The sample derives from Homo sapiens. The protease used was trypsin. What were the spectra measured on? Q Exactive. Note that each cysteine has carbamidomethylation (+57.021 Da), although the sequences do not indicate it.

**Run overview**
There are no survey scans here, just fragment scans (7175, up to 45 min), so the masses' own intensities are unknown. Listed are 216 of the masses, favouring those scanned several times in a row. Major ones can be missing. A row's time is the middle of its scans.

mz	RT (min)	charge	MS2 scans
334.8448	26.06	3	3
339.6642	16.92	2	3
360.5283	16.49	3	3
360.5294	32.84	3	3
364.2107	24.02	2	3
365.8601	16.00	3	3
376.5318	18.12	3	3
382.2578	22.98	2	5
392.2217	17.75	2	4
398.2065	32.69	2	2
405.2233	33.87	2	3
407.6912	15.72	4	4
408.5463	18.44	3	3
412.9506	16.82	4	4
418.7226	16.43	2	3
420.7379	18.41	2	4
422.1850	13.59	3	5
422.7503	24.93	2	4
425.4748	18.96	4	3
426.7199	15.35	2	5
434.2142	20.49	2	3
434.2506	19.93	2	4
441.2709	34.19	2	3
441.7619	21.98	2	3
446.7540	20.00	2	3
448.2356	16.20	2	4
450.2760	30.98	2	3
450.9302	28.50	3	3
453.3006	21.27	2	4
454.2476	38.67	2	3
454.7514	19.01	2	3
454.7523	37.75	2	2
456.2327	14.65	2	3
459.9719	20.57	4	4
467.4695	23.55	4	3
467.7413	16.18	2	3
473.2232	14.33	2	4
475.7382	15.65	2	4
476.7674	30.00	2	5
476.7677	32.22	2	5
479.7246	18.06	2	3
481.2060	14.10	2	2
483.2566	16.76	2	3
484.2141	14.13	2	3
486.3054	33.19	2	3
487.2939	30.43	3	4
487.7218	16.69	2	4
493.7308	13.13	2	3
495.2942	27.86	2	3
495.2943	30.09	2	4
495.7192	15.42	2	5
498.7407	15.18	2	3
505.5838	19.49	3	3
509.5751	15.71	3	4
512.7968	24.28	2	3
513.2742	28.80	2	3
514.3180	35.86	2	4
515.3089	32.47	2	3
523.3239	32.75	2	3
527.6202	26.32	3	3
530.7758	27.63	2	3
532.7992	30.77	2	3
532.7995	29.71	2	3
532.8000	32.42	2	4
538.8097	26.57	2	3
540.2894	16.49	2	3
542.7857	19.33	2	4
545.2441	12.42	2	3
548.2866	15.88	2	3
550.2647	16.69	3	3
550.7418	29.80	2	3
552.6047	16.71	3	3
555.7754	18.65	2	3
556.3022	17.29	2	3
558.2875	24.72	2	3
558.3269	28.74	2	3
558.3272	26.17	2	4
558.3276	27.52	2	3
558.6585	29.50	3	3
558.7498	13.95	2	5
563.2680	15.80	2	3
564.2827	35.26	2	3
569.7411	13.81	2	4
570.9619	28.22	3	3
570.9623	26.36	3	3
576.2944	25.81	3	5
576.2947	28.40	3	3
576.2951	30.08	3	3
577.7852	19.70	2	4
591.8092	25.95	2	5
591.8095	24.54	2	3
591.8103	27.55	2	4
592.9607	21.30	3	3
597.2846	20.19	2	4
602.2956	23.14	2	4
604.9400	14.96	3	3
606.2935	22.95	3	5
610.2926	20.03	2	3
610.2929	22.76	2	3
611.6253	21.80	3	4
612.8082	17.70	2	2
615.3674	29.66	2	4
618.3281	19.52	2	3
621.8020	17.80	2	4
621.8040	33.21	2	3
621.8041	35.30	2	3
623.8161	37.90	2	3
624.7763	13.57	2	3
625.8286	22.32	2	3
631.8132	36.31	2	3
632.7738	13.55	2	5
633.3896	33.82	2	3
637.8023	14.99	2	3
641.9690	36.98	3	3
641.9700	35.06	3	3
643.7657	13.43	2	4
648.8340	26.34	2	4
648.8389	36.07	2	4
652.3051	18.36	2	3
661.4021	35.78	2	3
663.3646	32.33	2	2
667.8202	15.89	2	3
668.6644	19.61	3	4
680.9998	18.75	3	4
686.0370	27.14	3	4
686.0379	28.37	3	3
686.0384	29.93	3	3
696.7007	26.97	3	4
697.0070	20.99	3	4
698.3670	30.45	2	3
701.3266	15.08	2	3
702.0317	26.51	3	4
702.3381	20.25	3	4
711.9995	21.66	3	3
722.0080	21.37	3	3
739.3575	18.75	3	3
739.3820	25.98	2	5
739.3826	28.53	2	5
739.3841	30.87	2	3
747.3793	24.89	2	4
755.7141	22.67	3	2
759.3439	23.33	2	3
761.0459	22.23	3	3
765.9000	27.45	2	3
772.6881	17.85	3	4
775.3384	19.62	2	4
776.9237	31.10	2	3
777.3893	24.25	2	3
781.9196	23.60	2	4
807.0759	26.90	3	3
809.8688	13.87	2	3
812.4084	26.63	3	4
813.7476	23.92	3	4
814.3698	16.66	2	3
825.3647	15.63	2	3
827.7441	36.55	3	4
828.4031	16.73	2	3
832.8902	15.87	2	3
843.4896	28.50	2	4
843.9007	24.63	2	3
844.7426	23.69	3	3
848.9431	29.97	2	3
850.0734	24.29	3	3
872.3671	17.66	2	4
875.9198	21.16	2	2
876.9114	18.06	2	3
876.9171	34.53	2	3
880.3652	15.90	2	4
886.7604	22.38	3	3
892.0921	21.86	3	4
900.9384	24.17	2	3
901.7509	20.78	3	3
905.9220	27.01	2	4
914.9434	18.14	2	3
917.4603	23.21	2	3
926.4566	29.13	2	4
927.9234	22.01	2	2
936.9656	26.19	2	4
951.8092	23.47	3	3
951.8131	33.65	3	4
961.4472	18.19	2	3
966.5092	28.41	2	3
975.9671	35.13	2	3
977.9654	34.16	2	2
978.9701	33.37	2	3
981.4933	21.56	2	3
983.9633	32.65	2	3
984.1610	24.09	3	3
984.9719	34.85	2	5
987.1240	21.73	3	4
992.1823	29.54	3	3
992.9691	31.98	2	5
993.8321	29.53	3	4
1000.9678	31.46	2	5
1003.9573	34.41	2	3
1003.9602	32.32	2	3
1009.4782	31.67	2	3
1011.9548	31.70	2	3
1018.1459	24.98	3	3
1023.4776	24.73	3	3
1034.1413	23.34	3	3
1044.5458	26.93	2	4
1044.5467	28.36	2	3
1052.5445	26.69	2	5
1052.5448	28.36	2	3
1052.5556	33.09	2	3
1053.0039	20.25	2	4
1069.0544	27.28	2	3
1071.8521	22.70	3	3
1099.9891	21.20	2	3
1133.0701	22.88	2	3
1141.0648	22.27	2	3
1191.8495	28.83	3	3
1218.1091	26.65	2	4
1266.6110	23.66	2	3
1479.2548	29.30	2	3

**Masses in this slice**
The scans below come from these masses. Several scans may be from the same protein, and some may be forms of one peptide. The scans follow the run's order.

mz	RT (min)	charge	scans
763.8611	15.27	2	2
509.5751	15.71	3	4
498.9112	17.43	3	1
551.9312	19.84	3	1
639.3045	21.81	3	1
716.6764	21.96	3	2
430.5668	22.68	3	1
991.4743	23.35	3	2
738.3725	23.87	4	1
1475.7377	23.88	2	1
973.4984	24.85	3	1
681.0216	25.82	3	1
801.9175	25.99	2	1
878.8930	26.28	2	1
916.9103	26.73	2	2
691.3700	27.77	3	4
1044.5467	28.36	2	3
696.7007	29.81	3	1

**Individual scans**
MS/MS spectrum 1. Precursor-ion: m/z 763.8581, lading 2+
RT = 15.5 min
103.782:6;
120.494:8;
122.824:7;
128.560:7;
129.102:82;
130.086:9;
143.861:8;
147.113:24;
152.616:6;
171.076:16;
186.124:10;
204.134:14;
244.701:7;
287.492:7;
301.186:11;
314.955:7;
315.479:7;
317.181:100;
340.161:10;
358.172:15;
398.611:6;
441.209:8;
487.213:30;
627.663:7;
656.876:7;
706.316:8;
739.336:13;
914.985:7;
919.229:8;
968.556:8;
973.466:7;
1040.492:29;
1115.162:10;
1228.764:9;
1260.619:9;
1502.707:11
Matches:
1. GDKGEP(ox)GGPGADGVP(ox)GK: 20%
2. GDKGEPGGP(ox)GADGVP(ox)GK: 20%
Too few site-determining ions to place the modification firmly.
Protein: Collagen alpha-1(III) chain (COL3A1, P02461), if the peptide is right
Fragment annotation, assuming the first:
  129.10 y_1-H2O
  130.09 y_1-NH3
  147.11 y_1
  171.08 int. P(ox)G
  186.12 y_2-H2O
  204.13 y_2
  317.18 y_3
  340.16 b_4-H2O
  358.17 b_4
  487.21 b_5
  1040.49 y_12

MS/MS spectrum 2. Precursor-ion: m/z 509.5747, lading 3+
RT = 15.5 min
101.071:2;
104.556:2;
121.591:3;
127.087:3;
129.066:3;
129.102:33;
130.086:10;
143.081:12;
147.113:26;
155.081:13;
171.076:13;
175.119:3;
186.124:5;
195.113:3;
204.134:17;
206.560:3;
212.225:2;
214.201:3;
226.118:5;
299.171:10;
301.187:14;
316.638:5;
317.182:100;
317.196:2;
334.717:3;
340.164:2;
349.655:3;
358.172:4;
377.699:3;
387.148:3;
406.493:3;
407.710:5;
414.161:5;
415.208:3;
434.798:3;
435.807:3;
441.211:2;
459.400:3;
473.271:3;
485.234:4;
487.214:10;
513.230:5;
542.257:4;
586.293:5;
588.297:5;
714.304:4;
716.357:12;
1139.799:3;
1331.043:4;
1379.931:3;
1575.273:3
Matches:
1. GDKGEP(ox)GGPGADGVP(ox)GK: 50%
2. GDKGEPGGP(ox)GADGVP(ox)GK: 25%
Too few site-determining ions to place the modification firmly.
Protein: Collagen alpha-1(III) chain (COL3A1, P02461), if the peptide is right
Fragment annotation, assuming the first:
  101.07 int. GA-CO
  127.09 int. GP-CO
  129.07 int. GA
  129.10 y_1-H2O
  130.09 y_1-NH3
  147.11 y_1
  155.08 int. GP
  171.08 b_4-NH3++
  186.12 y_2-H2O
  204.13 y_2
  226.12 int. PGA
  299.17 y_3-H2O
  317.18 y_3
  340.16 b_4-H2O
  358.17 b_4
  473.27 y_5
  487.21 b_5
  588.30 y_6
  714.30 b_8
  716.36 y_8

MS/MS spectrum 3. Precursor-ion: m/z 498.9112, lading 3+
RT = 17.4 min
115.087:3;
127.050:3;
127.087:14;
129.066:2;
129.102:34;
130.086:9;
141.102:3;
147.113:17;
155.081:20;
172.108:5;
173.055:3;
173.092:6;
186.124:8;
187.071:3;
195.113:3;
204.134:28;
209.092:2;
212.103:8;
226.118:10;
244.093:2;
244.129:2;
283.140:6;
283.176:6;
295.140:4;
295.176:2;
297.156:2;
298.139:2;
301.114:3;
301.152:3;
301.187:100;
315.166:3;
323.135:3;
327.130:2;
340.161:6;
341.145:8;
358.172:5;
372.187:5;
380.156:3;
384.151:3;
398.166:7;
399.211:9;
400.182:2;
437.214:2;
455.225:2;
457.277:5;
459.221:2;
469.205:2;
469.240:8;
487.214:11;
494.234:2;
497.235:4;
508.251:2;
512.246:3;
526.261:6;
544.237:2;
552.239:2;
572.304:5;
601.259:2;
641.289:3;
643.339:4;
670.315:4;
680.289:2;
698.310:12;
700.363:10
Matches:
1. GDKGEPGGPGADGVPGK: 99%
Protein: Collagen alpha-1(III) chain (COL3A1, P02461)
Fragment annotation:
  127.09 int. PG-CO
  129.07 int. GA
  129.10 y_1-H2O
  130.09 y_1-NH3
  147.11 y_1
  155.08 int. PG
  173.06 b_2
  186.12 y_2-H2O
  187.07 int. GE
  204.13 y_2
  212.10 int. PGG
  226.12 int. PGA
  244.09 int. GAD
  244.13 int. DK
  283.14 b_3-H2O
  283.18 y_3-H2O
  297.16 int. KGE-H2O
  301.11 int. GADG
  301.15 b_3
  301.19 y_3
  315.17 int. KGE
  340.16 b_4-H2O
  341.15 b_4-NH3
  358.17 b_4
  398.17 int. PGADG
  399.21 y_9++
  437.21 int. PGGPGA
  457.28 y_5
  459.22 a_5
  469.21 b_5-H2O
  487.21 b_5
  497.24 int. PGADGV
  572.30 y_6
  641.29 b_7
  643.34 y_7
  670.32 a_8
  698.31 b_8
  700.36 y_8

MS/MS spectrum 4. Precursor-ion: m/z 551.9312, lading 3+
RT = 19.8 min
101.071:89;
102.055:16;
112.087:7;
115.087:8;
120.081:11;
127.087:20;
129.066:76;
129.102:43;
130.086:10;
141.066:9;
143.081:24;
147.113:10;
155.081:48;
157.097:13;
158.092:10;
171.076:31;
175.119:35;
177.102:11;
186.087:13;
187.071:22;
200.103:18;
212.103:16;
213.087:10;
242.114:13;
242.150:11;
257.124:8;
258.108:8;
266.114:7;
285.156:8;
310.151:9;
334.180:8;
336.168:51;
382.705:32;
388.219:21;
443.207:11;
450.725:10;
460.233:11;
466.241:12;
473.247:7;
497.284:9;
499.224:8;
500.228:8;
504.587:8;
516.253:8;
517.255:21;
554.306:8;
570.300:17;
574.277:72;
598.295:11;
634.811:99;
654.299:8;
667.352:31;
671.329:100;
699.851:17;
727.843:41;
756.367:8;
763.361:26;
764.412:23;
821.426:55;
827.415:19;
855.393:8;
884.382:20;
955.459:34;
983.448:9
Matches:
1. GAAGEP(ox)GRDGVPGGPGMR: 70%
Protein: Collagen alpha-1(III) chain (COL3A1, P02461), if the peptide is right
Fragment annotation:
  101.07 a_2
  102.06 imm E
  112.09 imm R-NH3
  115.09 int. AA-CO
  127.09 int. PG-CO
  129.07 b_2
  129.10 int. GV-CO
  143.08 int. AA
  155.08 int. PG
  157.10 int. GV
  158.09 y_1-NH3
  171.08 int. P(ox)G
  175.12 y_1
  187.07 int. GE
  200.10 b_3
  212.10 int. PGG
  257.12 b_4
  258.11 int. AGE
  336.17 y_7++
  443.21 y_4-NH3
  460.23 y_4
  499.22 int. P(ox)GRDG
  500.23 y_5-NH3
  517.26 y_5
  574.28 y_6
  598.30 int. P(ox)GRDGV
  634.81 y_13++
  654.30 y_7-NH3
  671.33 y_7
  727.84 y_15++
  763.36 y_16++
  827.42 y_9
  884.38 b_10
  955.46 a_11
  983.45 b_11

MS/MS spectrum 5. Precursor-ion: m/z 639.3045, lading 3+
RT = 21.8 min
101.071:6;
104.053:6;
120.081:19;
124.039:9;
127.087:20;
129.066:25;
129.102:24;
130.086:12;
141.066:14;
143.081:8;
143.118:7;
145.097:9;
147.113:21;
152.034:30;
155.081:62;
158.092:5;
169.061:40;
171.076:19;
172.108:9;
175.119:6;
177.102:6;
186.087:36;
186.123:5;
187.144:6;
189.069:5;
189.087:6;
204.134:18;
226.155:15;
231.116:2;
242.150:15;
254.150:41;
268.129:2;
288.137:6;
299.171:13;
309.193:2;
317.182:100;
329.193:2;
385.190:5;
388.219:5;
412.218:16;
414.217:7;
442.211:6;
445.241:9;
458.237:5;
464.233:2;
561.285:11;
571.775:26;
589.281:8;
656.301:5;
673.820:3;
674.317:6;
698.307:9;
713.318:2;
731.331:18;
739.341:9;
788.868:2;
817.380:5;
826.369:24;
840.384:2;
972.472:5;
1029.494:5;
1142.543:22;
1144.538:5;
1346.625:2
Matches:
1. GQPGVMGFP(ox)GP(ox)KGNDGAP(ox)GK: 75%
Protein: Collagen alpha-1(III) chain (COL3A1, P02461), if the peptide is right
Fragment annotation:
  101.07 imm Q
  104.05 imm M
  120.08 imm F
  127.09 int. PG-CO
  129.07 int. GA
  129.10 y_1-H2O
  130.09 y_1-NH3
  143.08 int. P(ox)G-CO
  147.11 y_1
  155.08 int. PG
  158.09 a_2
  169.06 b_2-NH3
  171.08 int. P(ox)G
  186.09 b_2
  186.12 y_2-H2O
  189.07 int. MG
  204.13 y_2
  231.12 int. VM
  242.15 int. P(ox)K
  254.15 int. PGV
  288.14 int. GVM
  299.17 y_3-H2O
  317.18 y_3
  385.19 int. PGVM
  388.22 y_4
  412.22 int. P(ox)GP(ox)K
  442.21 int. PGVMG
  445.24 y_5
  571.78 y_12++
  589.28 int. PGVMGF
  656.30 y_7-H2O
  673.82 y_14++
  713.32 y_8-H2O
  731.33 y_8
  739.34 y_15++
  788.87 y_16++
  817.38 y_17++
  972.47 y_10
  1029.49 y_11
  1142.54 y_12
  1346.63 y_14

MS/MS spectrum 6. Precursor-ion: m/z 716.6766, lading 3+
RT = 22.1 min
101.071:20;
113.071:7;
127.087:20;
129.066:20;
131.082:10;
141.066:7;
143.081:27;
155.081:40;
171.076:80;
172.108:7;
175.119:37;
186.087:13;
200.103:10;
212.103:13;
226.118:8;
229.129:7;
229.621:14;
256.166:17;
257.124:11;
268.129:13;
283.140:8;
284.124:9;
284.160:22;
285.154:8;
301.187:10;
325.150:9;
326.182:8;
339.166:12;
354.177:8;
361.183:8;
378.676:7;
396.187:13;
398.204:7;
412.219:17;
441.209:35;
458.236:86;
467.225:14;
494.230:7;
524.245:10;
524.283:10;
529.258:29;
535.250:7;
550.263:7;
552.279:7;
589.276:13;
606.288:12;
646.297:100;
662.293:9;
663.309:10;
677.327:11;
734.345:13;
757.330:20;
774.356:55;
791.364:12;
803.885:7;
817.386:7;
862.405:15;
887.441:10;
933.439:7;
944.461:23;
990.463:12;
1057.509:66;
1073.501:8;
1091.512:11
Matches:
1. GAAGPP(ox)GPP(ox)GAAGTP(ox)GLQGMPGER: 65%
Protein: Collagen alpha-1(III) chain (COL3A1, P02461), if the peptide is right
Fragment annotation:
  101.07 a_2
  127.09 int. GP-CO
  129.07 b_2
  143.08 int. AA
  155.08 int. GP
  171.08 int. P(ox)G
  172.11 a_3
  175.12 y_1
  186.09 int. QG
  200.10 b_3
  226.12 int. AGP
  229.13 a_4
  229.62 y_4++
  257.12 b_4
  268.13 int. GPP(ox)
  284.12 int. PGE
  284.16 int. P(ox)GL
  325.15 int. GPP(ox)G
  326.18 a_5
  339.17 int. AGPP(ox)
  354.18 b_5
  361.18 y_3
  378.68 y_7-H2O++
  412.22 int. P(ox)GLQ
  441.21 y_4-NH3
  458.24 y_4
  467.23 b_6
  524.25 b_7
  529.26 y_10++
  535.25 int. PP(ox)GPP(ox)G
  589.28 y_5
  646.30 y_6
  734.35 b_9
  757.33 y_7-NH3
  774.36 y_7
  791.36 b_10
  803.89 y_17-H2O++
  862.41 b_11
  887.44 y_8
  933.44 b_12
  944.46 y_9
  990.46 b_13
  1057.51 y_10
  1073.50 b_14-H2O
  1091.51 b_14

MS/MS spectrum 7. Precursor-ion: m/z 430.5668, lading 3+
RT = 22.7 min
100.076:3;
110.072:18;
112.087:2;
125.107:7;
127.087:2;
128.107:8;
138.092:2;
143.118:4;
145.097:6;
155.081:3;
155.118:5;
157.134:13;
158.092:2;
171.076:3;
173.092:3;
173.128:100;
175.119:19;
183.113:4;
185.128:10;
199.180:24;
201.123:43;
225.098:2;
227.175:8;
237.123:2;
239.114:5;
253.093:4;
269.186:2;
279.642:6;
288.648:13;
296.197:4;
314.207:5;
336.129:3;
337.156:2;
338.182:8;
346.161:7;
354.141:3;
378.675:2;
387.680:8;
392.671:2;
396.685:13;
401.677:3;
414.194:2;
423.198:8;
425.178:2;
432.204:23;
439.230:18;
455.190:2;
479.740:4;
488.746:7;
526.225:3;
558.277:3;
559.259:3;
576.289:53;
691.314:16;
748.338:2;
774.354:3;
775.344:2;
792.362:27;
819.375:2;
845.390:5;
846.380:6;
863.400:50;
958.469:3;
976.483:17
Matches:
1. LSIIATDHTYR: 99%
Protein: Collagen alpha-1(VI) chain (COL6A1, P12109)
Fragment annotation:
  110.07 imm H
  112.09 imm R-NH3
  145.10 int. AT-CO
  155.08 int. AT-H2O
  157.13 int. IA-CO
  158.09 y_1-NH3
  173.09 int. AT
  173.13 a_2
  175.12 y_1
  183.11 b_2-H2O
  185.13 int. IA
  199.18 int. II-CO
  201.12 b_2
  225.10 int. DH-CO
  227.18 int. II
  239.11 int. HT
  253.09 int. DH
  279.64 y_4-H2O++
  288.65 y_4++
  296.20 b_3-H2O
  314.21 b_3
  336.13 int. TDH-H2O
  337.16 y_5-H2O++
  338.18 y_2
  346.16 y_5++
  354.14 int. TDH
  387.68 y_6-H2O++
  396.69 y_6++
  423.20 y_7-H2O++
  425.18 int. ATDH
  432.20 y_7++
  439.23 y_3
  455.19 int. TDHT
  479.74 y_8-H2O++
  488.75 y_8++
  558.28 y_4-H2O
  559.26 y_4-NH3
  576.29 y_4
  691.31 y_5
  774.35 y_6-H2O
  792.36 y_6
  845.39 y_7-H2O
  846.38 y_7-NH3
  863.40 y_7
  958.47 y_8-H2O
  976.48 y_8

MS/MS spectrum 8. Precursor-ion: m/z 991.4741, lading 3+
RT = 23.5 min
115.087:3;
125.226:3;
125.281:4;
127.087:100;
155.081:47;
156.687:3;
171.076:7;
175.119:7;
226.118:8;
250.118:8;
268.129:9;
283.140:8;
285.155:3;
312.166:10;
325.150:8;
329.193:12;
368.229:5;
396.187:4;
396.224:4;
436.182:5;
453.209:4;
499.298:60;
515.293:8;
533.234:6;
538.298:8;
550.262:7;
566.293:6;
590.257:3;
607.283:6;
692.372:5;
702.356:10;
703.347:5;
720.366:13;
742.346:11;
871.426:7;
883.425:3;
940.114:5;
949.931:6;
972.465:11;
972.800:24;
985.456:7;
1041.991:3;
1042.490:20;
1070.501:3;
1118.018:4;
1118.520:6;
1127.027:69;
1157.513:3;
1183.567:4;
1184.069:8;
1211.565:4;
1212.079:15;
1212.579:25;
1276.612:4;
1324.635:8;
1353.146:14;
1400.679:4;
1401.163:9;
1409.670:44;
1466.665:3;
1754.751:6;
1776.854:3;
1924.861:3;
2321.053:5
Matches:
1. GPP(ox)GPQGLP(ox)GLAGTAGEP(ox)GRDGNP(ox)GSDGLPGR: 75%
Protein: Collagen alpha-1(III) chain (COL3A1, P02461), if the peptide is right
Fragment annotation:
  127.09 a_2
  155.08 b_2
  171.08 int. P(ox)G
  175.12 y_1
  226.12 int. PQ
  250.12 b_3-H2O
  268.13 b_3
  283.14 int. GPQ
  312.17 y_3-NH3
  325.15 b_4
  329.19 y_3
  396.19 int. P(ox)GPQ
  396.22 int. PQGL
  453.21 int. P(ox)GPQG
  499.30 y_5
  533.23 b_6-NH3
  550.26 b_6
  566.29 int. P(ox)GPQGL
  590.26 b_7-NH3
  607.28 b_7
  692.37 a_8
  702.36 b_8-H2O
  703.35 b_8-NH3
  720.37 b_8
  742.35 y_15++
  871.43 y_9
  940.11 y_30+++
  949.93 y_20++
  972.47 y_31+++
  972.80 y_31+++ M+1
  1041.99 y_22++
  1042.49 y_11
  1070.50 y_23++
  1118.02 y_24-H2O++
  1118.52 y_24-NH3++
  1127.03 y_24++
  1157.51 y_12
  1183.57 y_25++
  1184.07 y_25++ M+1
  1212.08 y_26++
  1212.58 y_26++ M+1
  1324.64 y_28++
  1353.15 y_29++
  1401.16 y_30-NH3++
  1409.67 y_30++
  1466.67 y_15-NH3

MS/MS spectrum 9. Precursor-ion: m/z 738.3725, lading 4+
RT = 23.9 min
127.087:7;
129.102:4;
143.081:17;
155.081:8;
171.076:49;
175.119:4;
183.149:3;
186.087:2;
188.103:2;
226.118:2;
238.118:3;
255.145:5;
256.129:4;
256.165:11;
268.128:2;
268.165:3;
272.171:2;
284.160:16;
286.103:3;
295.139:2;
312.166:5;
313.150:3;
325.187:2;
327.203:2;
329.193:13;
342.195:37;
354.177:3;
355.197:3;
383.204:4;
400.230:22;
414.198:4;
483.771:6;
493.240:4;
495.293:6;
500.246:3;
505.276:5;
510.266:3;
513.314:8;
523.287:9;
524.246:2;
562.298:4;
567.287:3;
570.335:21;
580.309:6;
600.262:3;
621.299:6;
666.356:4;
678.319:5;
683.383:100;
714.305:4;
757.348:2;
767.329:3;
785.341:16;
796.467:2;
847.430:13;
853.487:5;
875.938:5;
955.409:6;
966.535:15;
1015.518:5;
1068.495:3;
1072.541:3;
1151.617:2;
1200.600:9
Matches:
1. GPTGPIGPP(ox)GPAGQP(ox)GDKGEGGAP(ox)GLP(ox)GIAGPR: 65%
Protein: Collagen alpha-1(III) chain (COL3A1, P02461), if the peptide is right
Fragment annotation:
  127.09 a_2
  143.08 int. P(ox)G-CO
  155.08 b_2
  171.08 int. P(ox)G
  175.12 y_1
  186.09 int. GQ
  226.12 int. GPA
  238.12 b_3-H2O
  255.15 y_2-NH3
  256.13 b_3
  268.13 int. GPP(ox)
  268.17 int. GPI
  272.17 y_2
  284.16 int. P(ox)GL
  286.10 int. P(ox)GD
  295.14 b_4-H2O
  312.17 y_3-NH3
  313.15 b_4
  325.19 int. GPIG
  329.19 y_3
  342.20 y_7++
  354.18 int. PAGQ
  355.20 int. AP(ox)GL
  383.20 y_4-NH3
  400.23 y_4
  414.20 int. P(ox)GDK
  483.77 y_10++
  493.24 int. PP(ox)GPAG
  495.29 a_6
  505.28 b_6-H2O
  513.31 y_5
  523.29 b_6
  524.25 int. P(ox)GPAGQ
  562.30 b_7-H2O
  570.34 y_6
  580.31 b_7
  600.26 int. P(ox)GDKGE
  666.36 y_7-NH3
  683.38 y_7
  796.47 y_8
  847.43 b_10
  853.49 y_9
  875.94 y_19++
  966.54 y_10
  1015.52 b_12
  1072.54 b_13
  1151.62 y_13
  1200.60 b_14

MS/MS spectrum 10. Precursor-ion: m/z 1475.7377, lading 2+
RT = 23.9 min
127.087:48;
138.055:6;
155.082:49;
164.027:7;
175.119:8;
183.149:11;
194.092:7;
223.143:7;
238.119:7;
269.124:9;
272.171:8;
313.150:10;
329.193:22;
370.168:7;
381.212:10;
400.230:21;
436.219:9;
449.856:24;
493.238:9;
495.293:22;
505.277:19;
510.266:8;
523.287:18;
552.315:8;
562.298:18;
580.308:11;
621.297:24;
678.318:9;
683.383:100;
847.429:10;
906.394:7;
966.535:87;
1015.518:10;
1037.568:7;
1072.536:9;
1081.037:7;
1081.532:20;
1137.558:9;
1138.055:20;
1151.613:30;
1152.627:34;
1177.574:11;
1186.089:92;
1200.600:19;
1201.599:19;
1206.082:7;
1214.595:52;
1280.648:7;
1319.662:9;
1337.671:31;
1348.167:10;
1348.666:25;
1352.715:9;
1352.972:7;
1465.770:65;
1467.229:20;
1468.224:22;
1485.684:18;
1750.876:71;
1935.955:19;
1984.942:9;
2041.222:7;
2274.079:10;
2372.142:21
Matches:
1. GPTGPIGPP(ox)GPAGQP(ox)GDKGEGGAP(ox)GLP(ox)GIAGPR: 75%
Protein: Collagen alpha-1(III) chain (COL3A1, P02461), if the peptide is right
Fragment annotation:
  127.09 a_2
  155.08 b_2
  175.12 y_1
  238.12 b_3-H2O
  272.17 y_2
  313.15 b_4
  329.19 y_3
  370.17 int. AGQP(ox)
  381.21 int. IGPP(ox)
  400.23 y_4
  436.22 int. PP(ox)GPA
  493.24 int. PP(ox)GPAG
  495.29 a_6
  505.28 b_6-H2O
  523.29 b_6
  552.32 a_7
  562.30 b_7-H2O
  580.31 b_7
  683.38 y_7
  847.43 b_10
  966.54 y_10
  1015.52 b_12
  1037.57 y_11
  1072.54 b_13
  1081.04 y_24++
  1137.56 y_25++
  1138.06 y_25++ M+1
  1151.61 y_13
  1152.63 y_13 M+1
  1177.57 y_26-NH3++
  1186.09 y_26++
  1200.60 b_14
  1201.60 b_14 M+1
  1206.08 y_27-NH3++
  1214.60 y_27++
  1280.65 y_14
  1319.66 y_29++
  1337.67 y_15
  1348.17 y_30++
  1348.67 y_30++ M+1
  1465.77 y_16
  1467.23 p-NH3++
  1485.68 b_17
  1750.88 y_19
  1935.96 y_21
  1984.94 b_23

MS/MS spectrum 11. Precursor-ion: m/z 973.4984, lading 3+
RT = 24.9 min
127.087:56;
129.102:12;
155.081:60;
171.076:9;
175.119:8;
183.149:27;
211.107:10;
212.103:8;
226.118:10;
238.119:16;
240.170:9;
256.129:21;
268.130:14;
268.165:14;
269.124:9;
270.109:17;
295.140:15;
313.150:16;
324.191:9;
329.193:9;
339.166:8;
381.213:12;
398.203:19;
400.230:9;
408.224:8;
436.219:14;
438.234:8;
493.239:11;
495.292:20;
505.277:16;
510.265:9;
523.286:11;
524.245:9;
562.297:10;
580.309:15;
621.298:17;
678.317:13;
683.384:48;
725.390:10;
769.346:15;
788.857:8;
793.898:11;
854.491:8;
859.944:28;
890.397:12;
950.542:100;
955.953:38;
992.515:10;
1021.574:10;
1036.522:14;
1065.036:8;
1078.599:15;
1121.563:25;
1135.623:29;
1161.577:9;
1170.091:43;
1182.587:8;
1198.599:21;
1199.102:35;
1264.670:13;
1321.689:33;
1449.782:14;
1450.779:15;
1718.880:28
Matches:
1. GPTGPIGPP(ox)GPAGQPGDKGEGGAPGLP(ox)GIAGPR: 75%
Protein: Collagen alpha-1(III) chain (COL3A1, P02461), if the peptide is right
Fragment annotation:
  127.09 a_2
  155.08 b_2
  171.08 int. P(ox)G
  175.12 y_1
  211.11 int. PP(ox)
  226.12 int. QP
  238.12 b_3-H2O
  256.13 b_3
  268.13 int. GPP(ox)
  268.17 int. GPI
  270.11 int. PGD
  295.14 b_4-H2O
  313.15 b_4
  329.19 y_3
  339.17 int. P(ox)GPA
  381.21 int. IGPP(ox)
  398.20 int. PGDK
  400.23 y_4
  436.22 int. PP(ox)GPA
  438.23 int. PGLP(ox)G
  493.24 int. PP(ox)GPAG
  495.29 a_6
  505.28 b_6-H2O
  523.29 b_6
  524.25 int. P(ox)GPAGQ
  562.30 b_7-H2O
  580.31 b_7
  683.38 y_7
  725.39 y_16++
  859.94 y_19++
  950.54 y_10
  1021.57 y_11
  1036.52 y_23++
  1065.04 y_24++
  1078.60 y_12
  1121.56 y_25++
  1135.62 y_13
  1161.58 y_26-NH3++
  1170.09 y_26++
  1182.59 b_14-H2O
  1198.60 y_27++
  1199.10 y_27++ M+1
  1264.67 y_14
  1321.69 y_15
  1449.78 y_16
  1450.78 y_16 M+1
  1718.88 y_19

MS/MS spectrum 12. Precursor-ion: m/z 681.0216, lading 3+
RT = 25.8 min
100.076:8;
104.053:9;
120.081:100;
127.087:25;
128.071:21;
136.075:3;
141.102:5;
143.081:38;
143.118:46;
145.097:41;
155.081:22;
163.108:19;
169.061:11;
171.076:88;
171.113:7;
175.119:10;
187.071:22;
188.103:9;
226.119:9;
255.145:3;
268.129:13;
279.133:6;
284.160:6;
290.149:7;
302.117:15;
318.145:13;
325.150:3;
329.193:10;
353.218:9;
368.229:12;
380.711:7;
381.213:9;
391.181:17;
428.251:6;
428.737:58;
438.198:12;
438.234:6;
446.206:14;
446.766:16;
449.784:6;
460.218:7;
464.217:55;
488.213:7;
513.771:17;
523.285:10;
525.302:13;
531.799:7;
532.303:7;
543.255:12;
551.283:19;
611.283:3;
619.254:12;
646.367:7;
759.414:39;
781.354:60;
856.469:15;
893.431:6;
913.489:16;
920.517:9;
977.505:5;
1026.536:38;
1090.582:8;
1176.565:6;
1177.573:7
Matches:
1. GLP(ox)GP(ox)P(ox)GIKGPAGIP(ox)GFP(ox)GM(ox)K: 20%
2. GLP(ox)GPP(ox)GIKGP(ox)AGIP(ox)GFP(ox)GM(ox)K: 15%
Too few site-determining ions to place the modification firmly.
Protein: Collagen alpha-1(III) chain (COL3A1, P02461), if the peptide is right
Fragment annotation, assuming the first:
  104.05 imm M
  120.08 imm F
  143.12 a_2
  171.11 b_2
  226.12 int. GPA
  284.16 b_3
  318.15 int. P(ox)GF
  391.18 y_7++
  446.21 y_4-H2O
  464.22 y_4
  488.21 int. P(ox)GFP(ox)G
  525.30 int. P(ox)P(ox)GIK
  611.28 y_5
  781.35 y_7
  1090.58 b_12
  1176.57 y_12
  1177.57 y_12 M+1

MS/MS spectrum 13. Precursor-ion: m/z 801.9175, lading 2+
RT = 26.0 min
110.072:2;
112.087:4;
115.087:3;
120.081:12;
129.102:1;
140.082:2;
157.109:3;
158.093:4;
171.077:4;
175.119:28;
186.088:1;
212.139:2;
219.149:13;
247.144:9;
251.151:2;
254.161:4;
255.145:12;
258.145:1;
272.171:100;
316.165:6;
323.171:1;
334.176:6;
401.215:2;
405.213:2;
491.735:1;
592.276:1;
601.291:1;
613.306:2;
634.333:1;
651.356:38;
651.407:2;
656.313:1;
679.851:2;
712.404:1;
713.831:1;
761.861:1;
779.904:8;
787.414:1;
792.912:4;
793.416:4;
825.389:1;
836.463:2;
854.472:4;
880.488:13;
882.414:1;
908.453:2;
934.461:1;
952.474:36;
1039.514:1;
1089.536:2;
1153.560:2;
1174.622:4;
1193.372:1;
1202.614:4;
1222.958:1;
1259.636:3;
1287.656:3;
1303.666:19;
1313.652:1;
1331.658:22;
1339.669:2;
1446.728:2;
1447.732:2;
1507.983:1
Matches:
1. VFSVAITPDHLEPR, carrying a sodium ion in place of a proton (+21.982 Da) at an undetermined site: 90%
Protein: Collagen alpha-1(VI) chain (COL6A1, P12109)
Fragment annotation:
  110.07 imm H
  112.09 imm R-NH3
  120.08 imm F
  157.11 y_1-H2O
  158.09 y_1-NH3
  175.12 y_1
  219.15 a_2
  247.14 b_2
  251.15 int. HL
  254.16 y_2-H2O
  255.15 y_2-NH3
  258.15 int. SVA
  272.17 y_2
  316.17 b_3-H2O
  334.18 b_3
  401.22 y_3
  405.21 int. FSVA
  634.33 y_5-NH3
  651.36 y_5
  792.91 p-H2O++
  793.42 p-H2O++ M+1
  934.46 b_9-H2O
  952.47 b_9
  1089.54 b_10
  1153.56 y_10-NH3
  1174.62 a_11
  1202.61 b_11
  1303.67 a_12
  1313.65 b_12-H2O
  1331.66 b_12
  1339.67 y_12-NH3

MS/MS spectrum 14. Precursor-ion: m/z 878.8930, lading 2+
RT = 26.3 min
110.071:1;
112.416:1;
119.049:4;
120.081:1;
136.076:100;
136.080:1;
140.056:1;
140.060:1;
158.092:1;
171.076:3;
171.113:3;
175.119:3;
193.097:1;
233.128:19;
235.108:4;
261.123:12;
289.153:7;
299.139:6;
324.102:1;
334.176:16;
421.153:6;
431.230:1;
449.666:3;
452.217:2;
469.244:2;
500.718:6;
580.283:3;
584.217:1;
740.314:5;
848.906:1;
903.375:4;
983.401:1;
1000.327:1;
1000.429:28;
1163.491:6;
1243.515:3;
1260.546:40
Matches:
1. LGYYPYPYCYQGGR: 99%
Protein: Tenomodulin (TNMD, Q9H2S6)
Fragment annotation:
  136.08 imm Y
  158.09 y_1-NH3
  171.11 b_2
  175.12 y_1
  233.13 int. YP-CO
  261.12 int. YP
  324.10 int. YC
  334.18 b_3
  421.15 int. PYC
  500.72 y_8++
  580.28 y_5
  584.22 int. YPYC
  740.31 y_6
  903.38 y_7
  983.40 y_8-NH3
  1000.43 y_8
  1163.49 y_9
  1243.52 y_10-NH3
  1260.55 y_10

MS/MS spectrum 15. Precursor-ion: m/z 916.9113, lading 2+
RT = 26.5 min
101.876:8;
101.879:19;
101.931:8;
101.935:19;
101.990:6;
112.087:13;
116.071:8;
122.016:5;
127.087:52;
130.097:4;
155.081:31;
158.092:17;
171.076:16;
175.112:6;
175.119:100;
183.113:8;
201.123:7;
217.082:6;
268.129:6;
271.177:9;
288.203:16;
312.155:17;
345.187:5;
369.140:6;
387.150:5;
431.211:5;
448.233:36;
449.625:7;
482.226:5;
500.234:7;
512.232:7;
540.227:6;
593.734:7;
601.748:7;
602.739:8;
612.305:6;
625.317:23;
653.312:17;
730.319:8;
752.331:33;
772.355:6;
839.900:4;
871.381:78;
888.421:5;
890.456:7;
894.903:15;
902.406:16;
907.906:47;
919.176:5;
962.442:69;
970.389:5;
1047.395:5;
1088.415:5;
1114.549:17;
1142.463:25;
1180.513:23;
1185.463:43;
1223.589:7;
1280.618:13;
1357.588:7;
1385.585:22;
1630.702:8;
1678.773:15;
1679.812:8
Matches:
1. ISETSLPPDMYECLR, carrying a sodium ion in place of a proton (+21.982 Da) at an undetermined site: 90%
Protein: Lumican (LUM, P51884)
Fragment annotation:
  112.09 imm R-NH3
  158.09 y_1-NH3
  175.12 y_1
  183.11 b_2-H2O
  201.12 b_2
  271.18 y_2-NH3
  288.20 y_2
  431.21 y_3-NH3
  448.23 y_3
  512.23 a_5
  540.23 b_5
  625.32 a_6
  653.31 b_6
  871.38 y_6
  907.91 p-H2O++
  962.44 b_9
  1180.51 y_9
  1357.59 a_12
  1385.59 b_12

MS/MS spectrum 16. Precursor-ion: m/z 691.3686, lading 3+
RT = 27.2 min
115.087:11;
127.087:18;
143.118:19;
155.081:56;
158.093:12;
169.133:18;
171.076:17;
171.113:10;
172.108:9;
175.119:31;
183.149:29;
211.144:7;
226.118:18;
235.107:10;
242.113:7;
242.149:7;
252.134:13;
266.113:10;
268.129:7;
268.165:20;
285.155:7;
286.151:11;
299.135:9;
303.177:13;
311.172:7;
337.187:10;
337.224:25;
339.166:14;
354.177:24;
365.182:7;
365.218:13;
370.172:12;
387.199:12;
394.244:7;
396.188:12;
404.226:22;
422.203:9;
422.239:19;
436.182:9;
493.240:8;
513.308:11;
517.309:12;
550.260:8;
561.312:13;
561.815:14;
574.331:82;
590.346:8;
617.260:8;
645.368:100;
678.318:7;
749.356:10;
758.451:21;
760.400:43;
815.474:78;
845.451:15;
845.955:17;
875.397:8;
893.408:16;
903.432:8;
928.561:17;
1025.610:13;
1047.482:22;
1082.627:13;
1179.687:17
Matches:
1. GSPGAQGPP(ox)GAPGPLGIAGITGAR: 70%
Protein: Collagen alpha-1(III) chain (COL3A1, P02461), if the peptide is right
Fragment annotation:
  127.09 int. PG-CO
  143.12 int. LG-CO
  155.08 int. PG
  158.09 y_1-NH3
  171.08 int. P(ox)G
  171.11 int. LG
  175.12 y_1
  183.15 int. PL-CO
  211.14 int. PL
  226.12 int. PGA
  242.11 b_3
  242.15 int. GIA
  252.13 int. PGP
  268.13 int. GPP(ox)
  268.17 int. GPL
  286.15 y_3-NH3
  299.14 b_4
  303.18 y_3
  339.17 int. PP(ox)GA
  354.18 int. PGAQ
  365.22 int. PGPL
  370.17 b_5
  387.20 y_4-NH3
  396.19 int. QGPP(ox)
  404.23 y_4
  422.24 int. PGPLG
  493.24 int. PP(ox)GAPG
  513.31 y_11++
  517.31 y_5
  574.33 y_6
  590.35 y_13++
  645.37 y_7
  758.45 y_8
  815.47 y_9
  875.40 b_11-H2O
  893.41 b_11
  928.56 y_10
  1025.61 y_11
  1047.48 b_13
  1082.63 y_12
  1179.69 y_13

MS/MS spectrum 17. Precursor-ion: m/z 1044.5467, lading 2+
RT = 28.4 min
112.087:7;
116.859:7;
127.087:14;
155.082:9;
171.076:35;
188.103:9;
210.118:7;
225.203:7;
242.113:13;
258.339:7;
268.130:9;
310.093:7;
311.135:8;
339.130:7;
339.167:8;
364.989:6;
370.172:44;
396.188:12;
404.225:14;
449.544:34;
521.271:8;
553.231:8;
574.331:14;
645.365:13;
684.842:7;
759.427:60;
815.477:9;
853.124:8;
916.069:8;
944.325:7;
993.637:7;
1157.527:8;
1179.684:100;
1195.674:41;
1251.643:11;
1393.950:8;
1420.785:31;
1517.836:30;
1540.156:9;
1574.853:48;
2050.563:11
Matches: not identified

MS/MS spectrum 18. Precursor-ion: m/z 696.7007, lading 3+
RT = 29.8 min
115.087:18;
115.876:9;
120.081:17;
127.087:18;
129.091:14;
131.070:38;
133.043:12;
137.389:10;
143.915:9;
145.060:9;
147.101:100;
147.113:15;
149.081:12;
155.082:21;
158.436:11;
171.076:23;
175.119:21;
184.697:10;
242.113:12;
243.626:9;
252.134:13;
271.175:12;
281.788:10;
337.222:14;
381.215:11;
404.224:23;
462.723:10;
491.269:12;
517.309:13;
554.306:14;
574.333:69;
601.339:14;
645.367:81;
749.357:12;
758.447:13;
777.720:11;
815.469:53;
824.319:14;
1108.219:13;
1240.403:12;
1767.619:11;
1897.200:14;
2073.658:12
Matches:
1. GSPGAQGPP(ox)GAP(ox)GPLGIAGITGAR: 15%
2. GSP(ox)GAQGPP(ox)GAPGPLGIAGITGAR: 10%
3. GSP(ox)GAQGPPGAP(ox)GPLGIAGITGAR: 5%
Too few site-determining ions to place the modification firmly.
Protein: Collagen alpha-1(III) chain (COL3A1, P02461), if the peptide is right
Fragment annotation, assuming the first:
  145.06 b_2
  175.12 y_1
  242.11 b_3
  381.22 int. P(ox)GPL
  404.22 y_4
  517.31 y_5
  574.33 y_6
  645.37 y_7
  758.45 y_8
  815.47 y_9

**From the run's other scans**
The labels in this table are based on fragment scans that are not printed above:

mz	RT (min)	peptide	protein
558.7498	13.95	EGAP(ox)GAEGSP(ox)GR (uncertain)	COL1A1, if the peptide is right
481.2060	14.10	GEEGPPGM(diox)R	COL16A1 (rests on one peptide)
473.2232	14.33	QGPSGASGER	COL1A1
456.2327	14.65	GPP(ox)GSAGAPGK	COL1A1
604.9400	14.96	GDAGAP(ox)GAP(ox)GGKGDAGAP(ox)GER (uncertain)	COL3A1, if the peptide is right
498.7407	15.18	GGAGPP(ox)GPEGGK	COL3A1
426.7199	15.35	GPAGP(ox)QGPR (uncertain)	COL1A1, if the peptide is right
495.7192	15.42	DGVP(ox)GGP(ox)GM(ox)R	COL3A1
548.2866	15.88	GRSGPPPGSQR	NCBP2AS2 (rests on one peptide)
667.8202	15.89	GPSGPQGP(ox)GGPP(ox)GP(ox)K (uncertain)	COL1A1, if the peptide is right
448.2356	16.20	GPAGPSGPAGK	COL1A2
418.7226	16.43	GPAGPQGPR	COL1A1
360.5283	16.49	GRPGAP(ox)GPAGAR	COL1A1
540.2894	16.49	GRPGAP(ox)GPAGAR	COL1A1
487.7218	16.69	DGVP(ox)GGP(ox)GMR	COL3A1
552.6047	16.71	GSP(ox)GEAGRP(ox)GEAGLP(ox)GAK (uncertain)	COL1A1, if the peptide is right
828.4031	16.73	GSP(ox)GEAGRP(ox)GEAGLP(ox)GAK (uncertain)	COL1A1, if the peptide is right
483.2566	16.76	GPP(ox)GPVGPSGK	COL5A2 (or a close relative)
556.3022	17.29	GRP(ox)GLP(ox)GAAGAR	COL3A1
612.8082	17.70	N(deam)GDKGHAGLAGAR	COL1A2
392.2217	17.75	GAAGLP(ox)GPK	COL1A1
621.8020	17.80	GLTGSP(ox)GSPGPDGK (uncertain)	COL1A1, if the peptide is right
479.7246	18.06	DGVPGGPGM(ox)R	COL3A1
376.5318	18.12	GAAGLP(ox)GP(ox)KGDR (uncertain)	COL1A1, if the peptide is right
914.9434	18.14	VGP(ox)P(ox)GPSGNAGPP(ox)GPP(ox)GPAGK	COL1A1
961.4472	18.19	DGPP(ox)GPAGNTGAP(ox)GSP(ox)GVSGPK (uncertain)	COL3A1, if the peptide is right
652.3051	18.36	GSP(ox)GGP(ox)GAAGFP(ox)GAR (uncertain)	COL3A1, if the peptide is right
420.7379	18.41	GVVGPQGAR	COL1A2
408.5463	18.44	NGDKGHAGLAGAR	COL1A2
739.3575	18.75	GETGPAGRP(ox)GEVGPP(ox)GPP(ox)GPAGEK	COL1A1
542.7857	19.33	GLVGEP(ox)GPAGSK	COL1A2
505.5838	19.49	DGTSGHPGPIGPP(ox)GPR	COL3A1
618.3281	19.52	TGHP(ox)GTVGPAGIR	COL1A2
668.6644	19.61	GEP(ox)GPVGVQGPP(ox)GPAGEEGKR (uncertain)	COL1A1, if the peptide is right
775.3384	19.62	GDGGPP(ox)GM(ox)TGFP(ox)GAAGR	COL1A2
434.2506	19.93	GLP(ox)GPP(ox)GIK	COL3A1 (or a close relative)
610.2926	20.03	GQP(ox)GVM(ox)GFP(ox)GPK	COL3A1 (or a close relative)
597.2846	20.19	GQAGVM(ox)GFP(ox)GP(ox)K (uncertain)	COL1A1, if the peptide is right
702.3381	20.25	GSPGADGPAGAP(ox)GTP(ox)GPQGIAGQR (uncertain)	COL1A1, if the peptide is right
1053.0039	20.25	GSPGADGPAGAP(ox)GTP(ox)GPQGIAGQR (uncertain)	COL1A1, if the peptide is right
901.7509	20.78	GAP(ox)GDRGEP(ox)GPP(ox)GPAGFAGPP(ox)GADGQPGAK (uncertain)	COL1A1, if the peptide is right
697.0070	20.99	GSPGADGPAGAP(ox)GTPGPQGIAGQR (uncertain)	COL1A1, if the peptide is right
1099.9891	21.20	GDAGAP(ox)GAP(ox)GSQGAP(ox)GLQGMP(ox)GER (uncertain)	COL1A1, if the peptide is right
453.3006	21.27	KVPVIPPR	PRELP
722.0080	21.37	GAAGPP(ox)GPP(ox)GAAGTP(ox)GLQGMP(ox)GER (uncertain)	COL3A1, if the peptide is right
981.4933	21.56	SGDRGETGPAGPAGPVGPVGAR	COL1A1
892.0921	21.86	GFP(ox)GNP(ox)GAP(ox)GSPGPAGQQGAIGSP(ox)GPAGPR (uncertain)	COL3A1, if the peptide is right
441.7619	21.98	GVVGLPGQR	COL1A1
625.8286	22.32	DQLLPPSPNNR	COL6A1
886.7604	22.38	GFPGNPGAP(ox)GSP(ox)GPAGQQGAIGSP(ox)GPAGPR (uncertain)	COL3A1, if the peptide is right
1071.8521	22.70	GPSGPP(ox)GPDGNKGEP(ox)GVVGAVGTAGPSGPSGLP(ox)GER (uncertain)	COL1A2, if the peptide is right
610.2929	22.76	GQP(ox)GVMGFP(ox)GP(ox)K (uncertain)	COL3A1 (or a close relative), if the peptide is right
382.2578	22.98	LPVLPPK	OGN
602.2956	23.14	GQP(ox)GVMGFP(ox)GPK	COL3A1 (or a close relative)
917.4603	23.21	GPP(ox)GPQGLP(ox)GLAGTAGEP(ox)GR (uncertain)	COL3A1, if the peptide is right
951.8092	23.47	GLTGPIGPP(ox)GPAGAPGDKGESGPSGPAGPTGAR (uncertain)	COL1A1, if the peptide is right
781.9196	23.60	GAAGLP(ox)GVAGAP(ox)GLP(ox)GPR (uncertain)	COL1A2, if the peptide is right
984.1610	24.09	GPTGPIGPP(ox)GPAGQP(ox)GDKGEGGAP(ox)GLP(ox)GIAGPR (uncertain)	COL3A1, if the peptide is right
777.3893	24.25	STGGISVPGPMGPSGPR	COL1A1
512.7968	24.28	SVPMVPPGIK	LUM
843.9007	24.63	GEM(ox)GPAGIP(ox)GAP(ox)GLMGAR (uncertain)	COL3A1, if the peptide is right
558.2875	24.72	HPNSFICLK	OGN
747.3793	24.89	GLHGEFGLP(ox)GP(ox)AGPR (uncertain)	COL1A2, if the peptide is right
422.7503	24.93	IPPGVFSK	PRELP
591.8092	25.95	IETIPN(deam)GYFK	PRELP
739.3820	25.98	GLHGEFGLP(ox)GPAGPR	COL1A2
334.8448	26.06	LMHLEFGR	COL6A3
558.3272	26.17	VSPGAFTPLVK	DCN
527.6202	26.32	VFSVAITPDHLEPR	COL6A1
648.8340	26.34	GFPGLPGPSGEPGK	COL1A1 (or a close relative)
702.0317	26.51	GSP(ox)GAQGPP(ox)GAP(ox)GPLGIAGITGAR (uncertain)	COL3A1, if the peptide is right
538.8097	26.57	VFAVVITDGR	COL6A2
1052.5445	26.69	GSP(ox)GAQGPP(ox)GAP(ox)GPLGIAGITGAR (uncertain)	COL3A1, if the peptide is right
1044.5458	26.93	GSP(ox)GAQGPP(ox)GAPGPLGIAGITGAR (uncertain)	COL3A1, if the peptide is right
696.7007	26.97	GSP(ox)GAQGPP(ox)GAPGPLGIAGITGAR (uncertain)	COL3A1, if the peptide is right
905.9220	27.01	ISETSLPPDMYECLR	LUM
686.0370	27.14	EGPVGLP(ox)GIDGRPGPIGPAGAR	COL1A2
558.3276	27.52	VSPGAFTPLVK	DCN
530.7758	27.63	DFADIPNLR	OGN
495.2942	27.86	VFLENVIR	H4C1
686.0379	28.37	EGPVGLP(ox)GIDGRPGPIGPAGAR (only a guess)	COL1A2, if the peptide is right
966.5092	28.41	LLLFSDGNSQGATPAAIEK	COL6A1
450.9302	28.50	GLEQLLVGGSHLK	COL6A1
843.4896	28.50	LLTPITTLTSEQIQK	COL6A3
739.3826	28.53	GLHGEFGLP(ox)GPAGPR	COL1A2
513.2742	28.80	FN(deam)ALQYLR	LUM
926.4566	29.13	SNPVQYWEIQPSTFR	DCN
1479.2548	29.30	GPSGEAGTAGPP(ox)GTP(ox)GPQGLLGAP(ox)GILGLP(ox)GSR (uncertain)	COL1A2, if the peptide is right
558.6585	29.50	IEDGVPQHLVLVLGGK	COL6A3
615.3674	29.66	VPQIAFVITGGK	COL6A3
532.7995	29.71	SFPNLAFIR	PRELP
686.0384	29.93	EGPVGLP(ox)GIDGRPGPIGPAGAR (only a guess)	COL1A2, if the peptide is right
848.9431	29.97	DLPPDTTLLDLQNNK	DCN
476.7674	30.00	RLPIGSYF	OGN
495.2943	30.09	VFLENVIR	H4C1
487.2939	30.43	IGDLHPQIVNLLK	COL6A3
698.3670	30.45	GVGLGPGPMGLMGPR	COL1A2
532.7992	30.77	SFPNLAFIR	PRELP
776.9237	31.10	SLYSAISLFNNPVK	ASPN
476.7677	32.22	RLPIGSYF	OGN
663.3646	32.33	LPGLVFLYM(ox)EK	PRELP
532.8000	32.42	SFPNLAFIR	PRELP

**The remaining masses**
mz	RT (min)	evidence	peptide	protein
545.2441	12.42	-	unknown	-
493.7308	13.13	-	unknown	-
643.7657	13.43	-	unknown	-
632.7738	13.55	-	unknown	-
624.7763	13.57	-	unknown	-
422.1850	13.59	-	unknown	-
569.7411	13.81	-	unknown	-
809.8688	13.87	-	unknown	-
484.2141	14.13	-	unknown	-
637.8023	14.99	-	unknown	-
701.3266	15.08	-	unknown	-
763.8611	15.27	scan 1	GDKGEP(ox)GGPGADGVP(ox)GK (only a guess)	COL3A1, if the peptide is right
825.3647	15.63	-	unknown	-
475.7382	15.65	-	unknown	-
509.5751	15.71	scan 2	GDKGEP(ox)GGPGADGVP(ox)GK (only a guess)	COL3A1, if the peptide is right
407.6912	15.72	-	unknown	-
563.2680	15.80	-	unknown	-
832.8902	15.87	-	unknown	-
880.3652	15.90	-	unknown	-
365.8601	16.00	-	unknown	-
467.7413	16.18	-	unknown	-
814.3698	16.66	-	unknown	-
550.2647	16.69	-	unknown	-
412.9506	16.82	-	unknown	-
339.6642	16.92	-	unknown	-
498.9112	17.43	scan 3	GDKGEPGGPGADGVPGK	COL3A1
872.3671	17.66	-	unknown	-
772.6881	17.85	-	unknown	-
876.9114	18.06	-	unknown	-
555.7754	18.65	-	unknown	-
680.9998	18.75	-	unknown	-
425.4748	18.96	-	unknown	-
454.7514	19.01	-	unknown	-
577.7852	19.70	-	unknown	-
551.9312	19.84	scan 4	GAAGEP(ox)GRDGVPGGPGMR (uncertain)	COL3A1, if the peptide is right
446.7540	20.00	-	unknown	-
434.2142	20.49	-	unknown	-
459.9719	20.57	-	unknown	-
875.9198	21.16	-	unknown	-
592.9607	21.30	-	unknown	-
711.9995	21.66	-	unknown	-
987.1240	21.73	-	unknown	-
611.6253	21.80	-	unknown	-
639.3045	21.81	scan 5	GQPGVMGFP(ox)GP(ox)KGNDGAP(ox)GK (uncertain)	COL3A1, if the peptide is right
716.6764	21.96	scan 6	GAAGPP(ox)GPP(ox)GAAGTP(ox)GLQGMPGER (uncertain)	COL3A1, if the peptide is right
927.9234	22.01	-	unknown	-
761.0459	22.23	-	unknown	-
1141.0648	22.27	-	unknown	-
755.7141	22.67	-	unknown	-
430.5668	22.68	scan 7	LSIIATDHTYR	COL6A1
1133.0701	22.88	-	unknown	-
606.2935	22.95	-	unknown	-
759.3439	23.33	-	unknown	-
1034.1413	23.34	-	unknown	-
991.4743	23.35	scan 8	GPP(ox)GPQGLP(ox)GLAGTAGEP(ox)GRDGNP(ox)GSDGLPGR (uncertain)	COL3A1, if the peptide is right
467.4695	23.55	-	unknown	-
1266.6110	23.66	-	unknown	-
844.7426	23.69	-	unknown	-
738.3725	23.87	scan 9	GPTGPIGPP(ox)GPAGQP(ox)GDKGEGGAP(ox)GLP(ox)GIAGPR (uncertain)	COL3A1, if the peptide is right
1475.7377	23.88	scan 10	GPTGPIGPP(ox)GPAGQP(ox)GDKGEGGAP(ox)GLP(ox)GIAGPR (uncertain)	COL3A1, if the peptide is right
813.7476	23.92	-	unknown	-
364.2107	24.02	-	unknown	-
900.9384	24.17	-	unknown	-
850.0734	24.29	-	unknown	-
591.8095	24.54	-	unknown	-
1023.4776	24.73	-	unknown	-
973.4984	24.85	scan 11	GPTGPIGPP(ox)GPAGQPGDKGEGGAPGLP(ox)GIAGPR (uncertain)	COL3A1, if the peptide is right
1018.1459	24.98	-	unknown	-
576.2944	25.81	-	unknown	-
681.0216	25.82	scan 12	GLP(ox)GP(ox)P(ox)GIKGPAGIP(ox)GFP(ox)GM(ox)K (only a guess)	COL3A1, if the peptide is right
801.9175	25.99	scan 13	VFSVAITPDHLEPR, carrying a sodium ion in place of a proton (+21.982 Da) at an undetermined site	COL6A1
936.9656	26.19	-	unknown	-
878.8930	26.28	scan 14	LGYYPYPYCYQGGR	TNMD
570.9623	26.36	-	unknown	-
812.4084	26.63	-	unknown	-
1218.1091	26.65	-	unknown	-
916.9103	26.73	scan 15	ISETSLPPDMYECLR plus a sodium ion in place of a proton (+21.982 Da), site not determined	LUM
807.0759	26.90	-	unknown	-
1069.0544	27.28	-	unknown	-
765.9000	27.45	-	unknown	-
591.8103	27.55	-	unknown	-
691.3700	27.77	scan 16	GSPGAQGPP(ox)GAPGPLGIAGITGAR (uncertain)	COL3A1, if the peptide is right
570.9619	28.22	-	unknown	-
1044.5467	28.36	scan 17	unknown	-
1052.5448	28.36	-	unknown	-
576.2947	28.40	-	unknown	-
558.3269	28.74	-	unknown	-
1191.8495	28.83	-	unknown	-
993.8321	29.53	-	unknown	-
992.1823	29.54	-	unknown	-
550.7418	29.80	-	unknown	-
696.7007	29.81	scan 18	GSPGAQGPP(ox)GAP(ox)GPLGIAGITGAR (only a guess)	COL3A1, if the peptide is right
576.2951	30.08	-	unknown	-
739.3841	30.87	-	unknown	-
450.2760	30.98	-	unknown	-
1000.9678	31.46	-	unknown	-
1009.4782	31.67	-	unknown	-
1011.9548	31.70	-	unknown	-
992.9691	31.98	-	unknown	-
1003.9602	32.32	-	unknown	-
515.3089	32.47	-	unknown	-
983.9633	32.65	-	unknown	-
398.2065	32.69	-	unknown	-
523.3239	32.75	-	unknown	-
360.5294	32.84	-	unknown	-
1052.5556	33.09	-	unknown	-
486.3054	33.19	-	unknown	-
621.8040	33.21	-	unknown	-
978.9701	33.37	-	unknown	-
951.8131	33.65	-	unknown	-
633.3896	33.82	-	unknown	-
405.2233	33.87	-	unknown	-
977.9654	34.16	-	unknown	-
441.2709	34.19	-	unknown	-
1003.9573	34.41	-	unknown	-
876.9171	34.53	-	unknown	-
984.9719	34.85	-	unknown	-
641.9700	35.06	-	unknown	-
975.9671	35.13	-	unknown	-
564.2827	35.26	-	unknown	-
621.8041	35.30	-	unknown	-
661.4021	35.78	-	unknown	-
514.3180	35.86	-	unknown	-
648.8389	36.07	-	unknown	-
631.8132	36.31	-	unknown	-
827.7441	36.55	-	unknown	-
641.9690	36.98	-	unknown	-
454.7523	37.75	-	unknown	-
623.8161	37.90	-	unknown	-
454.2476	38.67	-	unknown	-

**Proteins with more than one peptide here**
- Scans 7 and 13: 2 peptides of Collagen alpha-1(VI) chain (COL6A1, P12109). These scans cover residues 186-210 of its 1028 residues.